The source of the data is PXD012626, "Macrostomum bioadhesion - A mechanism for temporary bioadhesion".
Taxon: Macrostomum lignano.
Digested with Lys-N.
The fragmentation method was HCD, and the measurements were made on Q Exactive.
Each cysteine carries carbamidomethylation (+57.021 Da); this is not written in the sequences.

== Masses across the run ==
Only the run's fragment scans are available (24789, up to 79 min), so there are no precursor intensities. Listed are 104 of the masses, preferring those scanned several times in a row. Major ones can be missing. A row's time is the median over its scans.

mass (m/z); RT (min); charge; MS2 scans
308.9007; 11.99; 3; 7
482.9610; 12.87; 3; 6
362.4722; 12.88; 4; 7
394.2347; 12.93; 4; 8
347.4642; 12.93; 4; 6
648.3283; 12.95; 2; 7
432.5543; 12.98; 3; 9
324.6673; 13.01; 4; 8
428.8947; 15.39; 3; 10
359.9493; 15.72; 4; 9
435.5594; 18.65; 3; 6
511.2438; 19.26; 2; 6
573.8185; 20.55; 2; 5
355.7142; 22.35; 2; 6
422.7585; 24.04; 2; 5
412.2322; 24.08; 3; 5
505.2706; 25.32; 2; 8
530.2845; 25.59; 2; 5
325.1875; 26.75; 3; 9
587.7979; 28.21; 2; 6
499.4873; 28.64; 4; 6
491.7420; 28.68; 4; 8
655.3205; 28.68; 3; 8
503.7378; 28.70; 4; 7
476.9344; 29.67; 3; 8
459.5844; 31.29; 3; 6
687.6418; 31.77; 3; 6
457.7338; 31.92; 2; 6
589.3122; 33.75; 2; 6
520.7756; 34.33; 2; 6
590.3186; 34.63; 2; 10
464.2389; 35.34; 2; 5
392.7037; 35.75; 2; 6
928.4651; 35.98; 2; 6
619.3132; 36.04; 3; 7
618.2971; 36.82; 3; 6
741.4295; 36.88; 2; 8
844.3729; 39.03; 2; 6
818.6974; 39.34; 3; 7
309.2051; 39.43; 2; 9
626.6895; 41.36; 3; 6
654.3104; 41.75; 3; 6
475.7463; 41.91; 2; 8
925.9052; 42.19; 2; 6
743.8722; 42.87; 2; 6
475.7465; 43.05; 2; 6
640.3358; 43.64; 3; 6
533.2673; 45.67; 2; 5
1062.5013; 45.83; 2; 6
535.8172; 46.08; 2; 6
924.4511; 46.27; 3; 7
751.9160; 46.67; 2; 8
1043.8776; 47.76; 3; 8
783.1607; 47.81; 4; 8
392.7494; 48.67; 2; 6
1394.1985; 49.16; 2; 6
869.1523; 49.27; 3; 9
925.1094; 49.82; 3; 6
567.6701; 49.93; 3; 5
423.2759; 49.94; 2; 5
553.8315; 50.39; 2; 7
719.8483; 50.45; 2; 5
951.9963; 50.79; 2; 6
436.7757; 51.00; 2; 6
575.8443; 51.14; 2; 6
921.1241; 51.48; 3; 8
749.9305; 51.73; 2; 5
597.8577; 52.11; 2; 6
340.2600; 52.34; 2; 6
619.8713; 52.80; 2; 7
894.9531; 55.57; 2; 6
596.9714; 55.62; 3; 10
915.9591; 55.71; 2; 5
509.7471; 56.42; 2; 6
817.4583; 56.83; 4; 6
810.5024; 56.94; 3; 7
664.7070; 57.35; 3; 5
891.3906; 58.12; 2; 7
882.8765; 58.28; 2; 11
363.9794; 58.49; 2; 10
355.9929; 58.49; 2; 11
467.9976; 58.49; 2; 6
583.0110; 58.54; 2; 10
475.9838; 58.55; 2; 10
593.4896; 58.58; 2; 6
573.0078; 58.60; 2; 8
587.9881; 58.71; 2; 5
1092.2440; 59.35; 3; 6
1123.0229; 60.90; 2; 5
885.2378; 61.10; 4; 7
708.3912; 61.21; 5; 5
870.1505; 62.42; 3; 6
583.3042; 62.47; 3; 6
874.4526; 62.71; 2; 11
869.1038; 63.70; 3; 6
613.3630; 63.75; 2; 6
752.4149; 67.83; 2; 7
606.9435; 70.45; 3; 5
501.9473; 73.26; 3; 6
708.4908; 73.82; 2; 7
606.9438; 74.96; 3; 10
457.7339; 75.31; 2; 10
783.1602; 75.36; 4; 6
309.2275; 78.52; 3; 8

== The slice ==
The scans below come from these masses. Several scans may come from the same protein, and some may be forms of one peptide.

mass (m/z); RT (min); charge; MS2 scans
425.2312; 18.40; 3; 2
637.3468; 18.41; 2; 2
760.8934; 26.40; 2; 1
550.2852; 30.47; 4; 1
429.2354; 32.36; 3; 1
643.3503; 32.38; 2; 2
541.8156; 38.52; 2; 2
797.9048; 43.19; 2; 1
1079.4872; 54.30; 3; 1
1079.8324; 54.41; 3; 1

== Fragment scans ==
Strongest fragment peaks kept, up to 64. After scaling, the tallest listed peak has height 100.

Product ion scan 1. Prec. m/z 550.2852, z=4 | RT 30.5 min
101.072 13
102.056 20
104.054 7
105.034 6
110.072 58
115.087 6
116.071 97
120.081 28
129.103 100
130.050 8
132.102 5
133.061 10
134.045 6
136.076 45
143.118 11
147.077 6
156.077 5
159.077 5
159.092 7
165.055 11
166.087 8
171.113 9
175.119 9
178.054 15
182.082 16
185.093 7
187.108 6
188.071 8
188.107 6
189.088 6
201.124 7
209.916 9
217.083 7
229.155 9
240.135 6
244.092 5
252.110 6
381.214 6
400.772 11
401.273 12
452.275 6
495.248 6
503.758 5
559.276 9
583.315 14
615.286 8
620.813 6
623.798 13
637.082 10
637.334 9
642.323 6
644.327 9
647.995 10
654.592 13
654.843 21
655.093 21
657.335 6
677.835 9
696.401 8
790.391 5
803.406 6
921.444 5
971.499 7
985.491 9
Peaks accounted for: imm Q at 101.072, imm E at 102.056, imm M at 104.054, imm H at 110.072, y1 at 116.071, y2 at 229.155, b9^2+ at 495.248, b10^2+ at 559.276, b11-NH3^2+ at 615.286, b11^2+ at 623.798, b17^3+ at 657.335, b17^2+ at 985.491
Match: KTLRCDASGQEIMVRSHLP
Chance of being right: 90%
Protein: Fucolectin tachylectin-4 pentraxin-1 domain-containing protein (BOX15_Mlig002920g1, A0A267E9Q8)

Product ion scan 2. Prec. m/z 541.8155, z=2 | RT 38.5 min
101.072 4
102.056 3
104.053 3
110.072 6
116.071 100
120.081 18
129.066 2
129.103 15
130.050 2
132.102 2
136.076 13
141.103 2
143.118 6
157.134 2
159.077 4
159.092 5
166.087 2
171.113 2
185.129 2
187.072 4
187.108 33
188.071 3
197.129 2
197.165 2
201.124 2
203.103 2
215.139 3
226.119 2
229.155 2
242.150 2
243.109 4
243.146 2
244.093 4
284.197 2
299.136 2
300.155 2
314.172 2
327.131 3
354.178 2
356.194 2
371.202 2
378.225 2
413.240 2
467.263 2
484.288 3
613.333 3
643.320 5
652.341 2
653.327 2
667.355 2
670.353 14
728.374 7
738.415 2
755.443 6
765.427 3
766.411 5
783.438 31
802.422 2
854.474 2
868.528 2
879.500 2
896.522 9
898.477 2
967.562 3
Peaks accounted for: imm Q at 101.072, imm E at 102.056, y1 at 116.071, internal-GI-CO at 143.118, internal-IA-CO at 157.134, internal-EG-CO at 159.077, internal-GI at 171.113, internal-IA at 185.129, internal-EG at 187.072, y2 at 187.108, b2-NH3 at 226.119, internal-QL at 242.150, internal-NQ at 243.109, b2 at 243.146, internal-GII at 284.197, internal-LEG at 300.155, b3-NH3 at 354.178, internal-NQL at 356.194, b3 at 371.202, internal-LEGI at 413.240, b4-NH3 at 467.263, b4 at 484.288, b5 at 613.333, b6-H2O at 652.341, b6-NH3 at 653.327, b6 at 670.353, a7 at 755.443, b7-H2O at 765.427, b7-NH3 at 766.411, b7 at 783.438, a8 at 868.528, b8-NH3 at 879.500, b8 at 896.522, b9 at 967.562
Match: KNQLEGIIAP
Chance of being right: 99%
Protein: Dynein, axonemal, light intermediate chain 1 (A0A1I8HJS7)

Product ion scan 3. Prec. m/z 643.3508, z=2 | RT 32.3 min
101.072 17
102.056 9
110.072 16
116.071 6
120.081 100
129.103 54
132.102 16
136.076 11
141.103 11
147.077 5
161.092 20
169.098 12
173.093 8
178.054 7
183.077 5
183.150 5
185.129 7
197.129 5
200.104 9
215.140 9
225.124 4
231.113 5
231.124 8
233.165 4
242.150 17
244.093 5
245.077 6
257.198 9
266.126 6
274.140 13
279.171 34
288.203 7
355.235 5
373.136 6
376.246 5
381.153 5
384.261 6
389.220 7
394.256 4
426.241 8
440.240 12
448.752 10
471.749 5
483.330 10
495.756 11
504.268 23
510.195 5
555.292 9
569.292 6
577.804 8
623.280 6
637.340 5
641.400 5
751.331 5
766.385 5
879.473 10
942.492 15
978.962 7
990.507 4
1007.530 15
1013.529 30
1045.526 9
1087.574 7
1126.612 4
Peaks accounted for: imm Q at 101.072, imm E at 102.056, imm H at 110.072, imm F at 120.081, y1 at 132.102, b2 at 257.198, y2 at 279.171, internal-QDE at 373.136, b3-H2O at 376.246, internal-HQD at 381.153, y3-H2O at 389.220, b3 at 394.256, b7^2+ at 440.240, b8-NH3^2+ at 495.756, b8^2+ at 504.268, internal-HQDE at 510.195, b9-NH3^2+ at 569.292, b9^2+ at 577.804, b5 at 637.340, b6 at 766.385, b7 at 879.473, b8-NH3 at 990.507, b8 at 1007.530
Match: KKHQDELQFL
Chance of being right: 99%
Protein: Dynein, axonemal, light intermediate chain 1 (A0A1I8HJS7)

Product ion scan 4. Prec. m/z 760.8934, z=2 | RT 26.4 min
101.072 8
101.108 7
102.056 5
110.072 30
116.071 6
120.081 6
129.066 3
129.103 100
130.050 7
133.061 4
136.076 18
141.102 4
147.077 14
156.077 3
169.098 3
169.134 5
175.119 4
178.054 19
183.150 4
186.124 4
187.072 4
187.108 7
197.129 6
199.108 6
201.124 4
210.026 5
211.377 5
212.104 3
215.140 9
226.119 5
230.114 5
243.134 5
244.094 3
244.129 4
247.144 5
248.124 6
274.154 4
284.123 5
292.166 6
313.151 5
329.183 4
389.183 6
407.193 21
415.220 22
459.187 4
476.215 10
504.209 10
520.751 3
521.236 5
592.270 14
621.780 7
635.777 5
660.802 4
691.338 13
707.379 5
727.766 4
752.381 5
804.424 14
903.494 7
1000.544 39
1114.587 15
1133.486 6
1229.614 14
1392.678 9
Peaks accounted for: a1 at 101.108, imm Y at 136.076, b2-H2O at 274.154, b2 at 292.166, b3-H2O at 389.183, b3 at 407.193, b4-NH3 at 504.209, b4 at 521.236, y5 at 592.270, y6 at 691.338, parent-NH3^2+ at 752.381, y7 at 804.424, y8 at 903.494, y9 at 1000.544, y10 at 1114.587, y11 at 1229.614, y12 at 1392.678
Match: KYDNPVLVSRNTD
Chance of being right: 99%
Protein: Dynein, axonemal, light intermediate chain 1 (A0A1I8HJS7)

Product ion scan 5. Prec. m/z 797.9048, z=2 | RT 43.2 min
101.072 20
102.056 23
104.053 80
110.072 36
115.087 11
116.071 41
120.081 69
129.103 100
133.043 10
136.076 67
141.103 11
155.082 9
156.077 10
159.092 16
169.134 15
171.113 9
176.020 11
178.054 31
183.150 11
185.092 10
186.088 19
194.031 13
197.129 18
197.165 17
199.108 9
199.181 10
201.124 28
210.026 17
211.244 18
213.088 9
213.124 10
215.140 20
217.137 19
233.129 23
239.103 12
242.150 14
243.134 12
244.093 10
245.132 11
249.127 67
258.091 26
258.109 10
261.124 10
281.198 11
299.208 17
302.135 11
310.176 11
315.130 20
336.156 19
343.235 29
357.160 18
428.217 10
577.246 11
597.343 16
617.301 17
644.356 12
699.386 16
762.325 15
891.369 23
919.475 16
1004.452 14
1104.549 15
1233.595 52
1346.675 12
Peaks accounted for: imm Q at 101.072, imm E at 102.056, imm M at 104.053, imm C(cam) at 133.043, imm Y at 136.076, b2-NH3 at 213.124, y2 at 249.127, internal-GQE at 315.130, b3 at 343.235, internal-PCV at 357.160, internal-GQEI at 428.217, internal-PCVGY at 577.246, b11^2+ at 617.301, b6 at 699.386, b8 at 919.475, b10 at 1104.549, b11 at 1233.595, b12 at 1346.675
Match: KTLPCVGYGQEIMV
Chance of being right: 90%
Protein: Fucolectin tachylectin-4 pentraxin-1 domain-containing protein (BOX15_Mlig002920g1, A0A267E9Q8)

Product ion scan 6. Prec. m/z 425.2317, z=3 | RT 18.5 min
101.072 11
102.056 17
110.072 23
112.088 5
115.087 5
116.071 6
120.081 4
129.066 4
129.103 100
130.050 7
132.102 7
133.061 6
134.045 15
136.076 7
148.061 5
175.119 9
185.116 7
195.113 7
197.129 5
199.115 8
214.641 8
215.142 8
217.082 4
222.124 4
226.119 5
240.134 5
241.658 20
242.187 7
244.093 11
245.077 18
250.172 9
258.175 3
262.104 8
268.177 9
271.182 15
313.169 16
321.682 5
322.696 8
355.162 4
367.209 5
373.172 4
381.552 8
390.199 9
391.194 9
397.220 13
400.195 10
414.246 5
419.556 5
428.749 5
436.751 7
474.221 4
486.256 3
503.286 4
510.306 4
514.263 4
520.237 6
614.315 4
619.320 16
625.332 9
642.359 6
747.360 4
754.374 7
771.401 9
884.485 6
Peaks accounted for: imm Q at 101.072, imm E at 102.056, imm R-NH3 at 112.088, y1 at 134.045, b3-NH3^2+ at 199.115, y2-H2O at 244.093, y2-NH3 at 245.077, y2 at 262.104, b2-NH3 at 268.177, b5-NH3^2+ at 313.169, b5^2+ at 321.682, y3-NH3 at 373.172, y3 at 390.199, b3-NH3 at 397.220, b3 at 414.246, parent-NH3^3+ at 419.556, y4-NH3 at 486.256, y4 at 503.286, b4-NH3 at 510.306, internal-REID at 514.263, y5-H2O at 614.315, b5-NH3 at 625.332, b5 at 642.359, y6 at 747.360, b6-NH3 at 754.374, b6 at 771.401, b7 at 884.485
Match: KREIDELKQD
Chance of being right: 99%
Protein: Dynein, axonemal, light intermediate chain 1 (A0A1I8HJS7)

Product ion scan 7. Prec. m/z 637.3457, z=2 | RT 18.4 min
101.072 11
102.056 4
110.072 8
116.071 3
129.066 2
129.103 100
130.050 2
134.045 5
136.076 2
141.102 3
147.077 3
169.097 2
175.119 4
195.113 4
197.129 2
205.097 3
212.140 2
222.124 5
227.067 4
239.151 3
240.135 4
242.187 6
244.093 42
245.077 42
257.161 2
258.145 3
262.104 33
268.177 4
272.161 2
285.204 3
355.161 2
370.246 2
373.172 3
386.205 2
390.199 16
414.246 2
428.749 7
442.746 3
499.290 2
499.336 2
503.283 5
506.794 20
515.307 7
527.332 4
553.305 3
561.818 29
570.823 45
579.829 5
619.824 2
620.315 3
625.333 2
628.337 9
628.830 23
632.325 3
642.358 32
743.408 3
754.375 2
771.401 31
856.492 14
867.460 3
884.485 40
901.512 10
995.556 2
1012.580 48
The same neutral mass as scan 6, in a different charge state and at about the same time. Recurring here: that scan's b3, b5, b6, b7, y1, y2, y3 and y4.
Peaks accounted for: imm Q at 101.072, imm E at 102.056, y1 at 134.045, internal-LK at 242.187, y2-H2O at 244.093, y2-NH3 at 245.077, internal-KQ at 257.161, y2 at 262.104, b2-NH3 at 268.177, b2 at 285.204, internal-LKQ at 370.246, y3-NH3 at 373.172, b6^2+ at 386.205, y3 at 390.199, b3 at 414.246, b7^2+ at 442.746, internal-ELKQ at 499.290, a4 at 499.336, y4 at 503.283, b8^2+ at 506.794, b4 at 527.332, b9-H2O^2+ at 561.818, b9^2+ at 570.823, b5-NH3 at 625.333, parent-H2O^2+ at 628.337, parent-NH3^2+ at 628.830, y5 at 632.325, b5 at 642.358, a6 at 743.408, b6-NH3 at 754.375, b6 at 771.401, a7 at 856.492, b7-NH3 at 867.460, b7 at 884.485, b8-NH3 at 995.556, b8 at 1012.580
Match: KREIDELKQD
Chance of being right: 99%
Protein: Dynein, axonemal, light intermediate chain 1 (A0A1I8HJS7)

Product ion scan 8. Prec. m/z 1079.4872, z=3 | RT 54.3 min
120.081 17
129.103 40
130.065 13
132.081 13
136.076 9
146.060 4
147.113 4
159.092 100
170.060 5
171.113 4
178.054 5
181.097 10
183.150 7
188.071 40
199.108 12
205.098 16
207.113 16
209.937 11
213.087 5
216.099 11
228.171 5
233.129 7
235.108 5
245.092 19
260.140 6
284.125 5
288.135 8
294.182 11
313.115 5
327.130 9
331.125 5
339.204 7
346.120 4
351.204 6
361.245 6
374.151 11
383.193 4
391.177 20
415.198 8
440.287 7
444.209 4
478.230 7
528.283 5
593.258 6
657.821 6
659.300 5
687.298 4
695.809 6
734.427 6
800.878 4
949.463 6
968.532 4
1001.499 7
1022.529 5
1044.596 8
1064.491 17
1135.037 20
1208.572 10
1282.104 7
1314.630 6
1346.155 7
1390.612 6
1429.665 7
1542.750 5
Peaks accounted for: imm Y at 136.076, imm W at 159.092, y1 at 205.098, internal-DNT-H2O at 313.115, internal-PDN at 327.130, internal-DNT at 331.125, internal-PIQ at 339.204, internal-NCA at 346.120, y2 at 391.177, b4 at 478.230, b5 at 593.258, b12-NH3^2+ at 687.298, b12^2+ at 695.809, b14^2+ at 800.878, b8 at 949.463, b9 at 1064.491, b12 at 1390.612
Match: KAYDDKLDDPDNPIQNCAITNNDNTWW
Chance of being right: 90%
Protein: Fucolectin tachylectin-4 pentraxin-1 domain-containing protein (BOX15_Mlig002920g1, A0A267E9Q8)

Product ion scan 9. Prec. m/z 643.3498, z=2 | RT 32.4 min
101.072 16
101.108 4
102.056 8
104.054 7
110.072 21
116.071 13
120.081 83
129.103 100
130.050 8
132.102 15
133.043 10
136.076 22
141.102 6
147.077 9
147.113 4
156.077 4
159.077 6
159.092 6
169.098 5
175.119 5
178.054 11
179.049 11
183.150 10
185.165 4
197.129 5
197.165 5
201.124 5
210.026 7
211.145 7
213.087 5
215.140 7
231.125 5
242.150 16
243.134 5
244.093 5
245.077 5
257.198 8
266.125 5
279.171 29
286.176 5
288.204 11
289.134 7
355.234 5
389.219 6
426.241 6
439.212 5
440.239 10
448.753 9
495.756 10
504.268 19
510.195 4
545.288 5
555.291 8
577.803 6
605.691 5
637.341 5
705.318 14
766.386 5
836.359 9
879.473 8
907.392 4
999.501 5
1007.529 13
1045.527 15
Same precursor as scan 3 and at about the same time. Shared peaks include scan 3's b6, b7, b7^2+, b8, b8^2+, b9^2+, y1 and y2.
Peaks accounted for: imm Q at 101.072, a1 at 101.108, imm E at 102.056, imm H at 110.072, imm F at 120.081, y1 at 132.102, b2 at 257.198, y2 at 279.171, y3-H2O at 389.219, b7^2+ at 440.239, b8-NH3^2+ at 495.756, b8^2+ at 504.268, internal-HQDE at 510.195, b9^2+ at 577.803, b5 at 637.341, b6 at 766.386, b7 at 879.473, b8 at 1007.529
Match: KKHQDELQFL
Chance of being right: 99%
Protein: Dynein, axonemal, light intermediate chain 1 (A0A1I8HJS7)

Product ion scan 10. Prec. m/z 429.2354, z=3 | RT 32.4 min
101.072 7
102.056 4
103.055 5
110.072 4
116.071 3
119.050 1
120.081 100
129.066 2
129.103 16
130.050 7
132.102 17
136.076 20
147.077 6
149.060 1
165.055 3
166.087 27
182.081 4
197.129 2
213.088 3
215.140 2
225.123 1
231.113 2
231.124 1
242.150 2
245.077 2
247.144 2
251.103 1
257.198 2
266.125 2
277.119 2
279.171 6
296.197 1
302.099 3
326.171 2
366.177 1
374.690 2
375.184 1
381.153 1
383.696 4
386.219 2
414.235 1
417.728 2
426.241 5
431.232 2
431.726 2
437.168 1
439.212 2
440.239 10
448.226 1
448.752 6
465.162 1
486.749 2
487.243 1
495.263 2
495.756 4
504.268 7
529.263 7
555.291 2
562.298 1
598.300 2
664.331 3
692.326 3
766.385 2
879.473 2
Same neutral mass as scan 9, in a different charge state and at about the same time. Recurring here: that scan's b2, b6, b7, b7^2+, b8^2+, y1 and y2.
Peaks accounted for: imm Q at 101.072, imm E at 102.056, imm H at 110.072, imm F at 120.081, b2^2+ at 129.103, y1 at 132.102, internal-LQ at 242.150, internal-DE at 245.077, b2 at 257.198, internal-HQ at 266.125, y2 at 279.171, b6-H2O^2+ at 374.690, b6-NH3^2+ at 375.184, internal-HQD at 381.153, b6^2+ at 383.696, b7-H2O^2+ at 431.232, b7-NH3^2+ at 431.726, b7^2+ at 440.239, b8-H2O^2+ at 495.263, b8-NH3^2+ at 495.756, b8^2+ at 504.268, b6 at 766.385, b7 at 879.473
Match: KKHQDELQFL
Chance of being right: 99%
Protein: Dynein, axonemal, light intermediate chain 1 (A0A1I8HJS7)

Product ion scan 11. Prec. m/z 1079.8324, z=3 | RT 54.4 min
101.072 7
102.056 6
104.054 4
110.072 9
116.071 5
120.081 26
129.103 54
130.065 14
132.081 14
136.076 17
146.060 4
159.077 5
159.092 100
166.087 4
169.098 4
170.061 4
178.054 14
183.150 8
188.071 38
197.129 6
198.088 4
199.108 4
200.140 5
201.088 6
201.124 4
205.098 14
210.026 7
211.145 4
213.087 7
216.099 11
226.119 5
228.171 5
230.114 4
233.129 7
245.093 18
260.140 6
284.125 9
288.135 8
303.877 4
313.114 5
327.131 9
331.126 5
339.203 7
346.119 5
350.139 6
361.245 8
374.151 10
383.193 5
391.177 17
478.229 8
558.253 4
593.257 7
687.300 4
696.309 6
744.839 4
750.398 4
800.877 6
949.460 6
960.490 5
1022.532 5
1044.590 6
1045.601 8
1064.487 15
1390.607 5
Peaks accounted for: imm Q at 101.072, imm Y at 136.076, imm W at 159.092, b2 at 200.140, y1 at 205.098, internal-DNT-H2O at 313.114, internal-PDN at 327.131, internal-DNT at 331.126, internal-PIQ at 339.203, internal-NCA at 346.119, y2 at 391.177, b4 at 478.229, b5 at 593.257, b12-NH3^2+ at 687.300, b14^2+ at 800.877, b8 at 949.460, b9 at 1064.487, b12 at 1390.607
Match: KAYDDKLDDPDNPIQNCAITNIDNTWW as its M+2 isotope
Chance of being right: 90%
Protein: Fucolectin tachylectin-4 pentraxin-1 domain-containing protein (BOX15_Mlig002920g1, A0A267E9Q8)

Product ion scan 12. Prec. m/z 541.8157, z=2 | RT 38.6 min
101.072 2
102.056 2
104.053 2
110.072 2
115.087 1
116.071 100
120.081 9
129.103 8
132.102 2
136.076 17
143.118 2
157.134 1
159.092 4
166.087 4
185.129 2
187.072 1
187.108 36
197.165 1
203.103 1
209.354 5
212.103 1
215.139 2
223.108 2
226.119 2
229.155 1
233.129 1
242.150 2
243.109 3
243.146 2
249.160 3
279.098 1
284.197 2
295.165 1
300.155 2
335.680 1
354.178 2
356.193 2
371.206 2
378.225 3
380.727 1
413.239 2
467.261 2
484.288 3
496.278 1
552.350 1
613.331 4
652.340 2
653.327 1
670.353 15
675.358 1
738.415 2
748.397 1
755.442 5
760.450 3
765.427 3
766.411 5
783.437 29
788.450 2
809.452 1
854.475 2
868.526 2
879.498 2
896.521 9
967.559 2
Same precursor as scan 2 and at about the same time. The peaks in common include that scan's b4, b5, b6, b7, b8, b9, y1 and y2.
Peaks accounted for: imm Q at 101.072, imm E at 102.056, y1 at 116.071, internal-IA-CO at 157.134, internal-IA at 185.129, internal-EG at 187.072, y2 at 187.108, b2-NH3 at 226.119, internal-QL at 242.150, internal-NQ at 243.109, b2 at 243.146, internal-GII at 284.197, internal-LEG at 300.155, b6^2+ at 335.680, b3-NH3 at 354.178, internal-NQL at 356.193, b3 at 371.206, internal-LEGI at 413.239, b4-NH3 at 467.261, b4 at 484.288, b5 at 613.331, b6-H2O at 652.340, b6-NH3 at 653.327, b6 at 670.353, a7 at 755.442, b7-H2O at 765.427, b7-NH3 at 766.411, b7 at 783.437, a8 at 868.526, b8-NH3 at 879.498, b8 at 896.521, b9 at 967.559
Match: KNQLEGIIAP
Chance of being right: 99%
Protein: Dynein, axonemal, light intermediate chain 1 (A0A1I8HJS7)

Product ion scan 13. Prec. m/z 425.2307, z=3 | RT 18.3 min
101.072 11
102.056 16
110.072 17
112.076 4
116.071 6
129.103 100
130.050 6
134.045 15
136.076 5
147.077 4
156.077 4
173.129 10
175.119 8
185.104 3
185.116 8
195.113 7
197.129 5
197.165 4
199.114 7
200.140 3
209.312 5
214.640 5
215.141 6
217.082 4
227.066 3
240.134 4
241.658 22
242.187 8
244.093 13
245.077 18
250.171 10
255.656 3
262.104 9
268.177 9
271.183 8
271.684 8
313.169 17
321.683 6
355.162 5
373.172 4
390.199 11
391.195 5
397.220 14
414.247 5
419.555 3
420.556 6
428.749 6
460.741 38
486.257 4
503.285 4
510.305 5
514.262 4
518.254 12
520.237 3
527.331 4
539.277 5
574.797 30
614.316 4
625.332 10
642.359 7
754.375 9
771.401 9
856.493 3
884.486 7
The same precursor as scan 6 and at about the same time. Recurring here: that scan's b5, b5^2+, b6, b7, y1, y2, y3 and y4.
Peaks accounted for: imm Q at 101.072, imm E at 102.056, y1 at 134.045, b3-NH3^2+ at 199.114, y2-H2O at 244.093, y2-NH3 at 245.077, b4-NH3^2+ at 255.656, y2 at 262.104, b2-NH3 at 268.177, b5-NH3^2+ at 313.169, b5^2+ at 321.683, y3-NH3 at 373.172, y3 at 390.199, b3-NH3 at 397.220, b3 at 414.247, parent-NH3^3+ at 419.555, y4-NH3 at 486.257, y4 at 503.285, b4-NH3 at 510.305, internal-REID at 514.262, b4 at 527.331, y5-H2O at 614.316, b5-NH3 at 625.332, b5 at 642.359, b6-NH3 at 754.375, b6 at 771.401, a7 at 856.493, b7 at 884.486
Match: KREIDELKQD
Chance of being right: 99%
Protein: Dynein, axonemal, light intermediate chain 1 (A0A1I8HJS7)

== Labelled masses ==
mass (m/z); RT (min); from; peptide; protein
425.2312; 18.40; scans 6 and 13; KREIDELKQD; Dynein, axonemal, light intermediate chain 1 (A0A1I8HJS7)
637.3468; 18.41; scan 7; KREIDELKQD; Dynein, axonemal, light intermediate chain 1 (A0A1I8HJS7)
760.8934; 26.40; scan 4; KYDNPVLVSRNTD; Dynein, axonemal, light intermediate chain 1 (A0A1I8HJS7)
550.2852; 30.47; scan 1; KTLRCDASGQEIMVRSHLP; Fucolectin tachylectin-4 pentraxin-1 domain-containing protein (A0A267E9Q8)
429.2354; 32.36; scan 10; KKHQDELQFL; Dynein, axonemal, light intermediate chain 1 (A0A1I8HJS7)
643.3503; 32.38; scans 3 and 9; KKHQDELQFL; Dynein, axonemal, light intermediate chain 1 (A0A1I8HJS7)
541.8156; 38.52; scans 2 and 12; KNQLEGIIAP; Dynein, axonemal, light intermediate chain 1 (A0A1I8HJS7)
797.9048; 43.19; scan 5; KTLPCVGYGQEIMV; Fucolectin tachylectin-4 pentraxin-1 domain-containing protein (A0A267E9Q8)
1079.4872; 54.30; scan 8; KAYDDKLDDPDNPIQNCAITNNDNTWW; Fucolectin tachylectin-4 pentraxin-1 domain-containing protein (A0A267E9Q8)
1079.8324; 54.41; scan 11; KAYDDKLDDPDNPIQNCAITNIDNTWW as its M+2 isotope; Fucolectin tachylectin-4 pentraxin-1 domain-containing protein (A0A267E9Q8)

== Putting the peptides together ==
- Scans 1, 5, 8 and 11: 4 peptides of Fucolectin tachylectin-4 pentraxin-1 domain-containing protein (BOX15_Mlig002920g1, A0A267E9Q8). These scans cover residues 124-137, 1361-1387, 1495-1521 and 1571-1589 of its 1875 residues.
- Scans 2, 3, 4, 6, 7, 9, 10, 12 and 13: 4 peptides of Dynein, axonemal, light intermediate chain 1 (A0A1I8HJS7). These scans cover residues 12-24, 191-200, 231-240 and 248-257 of its 259 residues.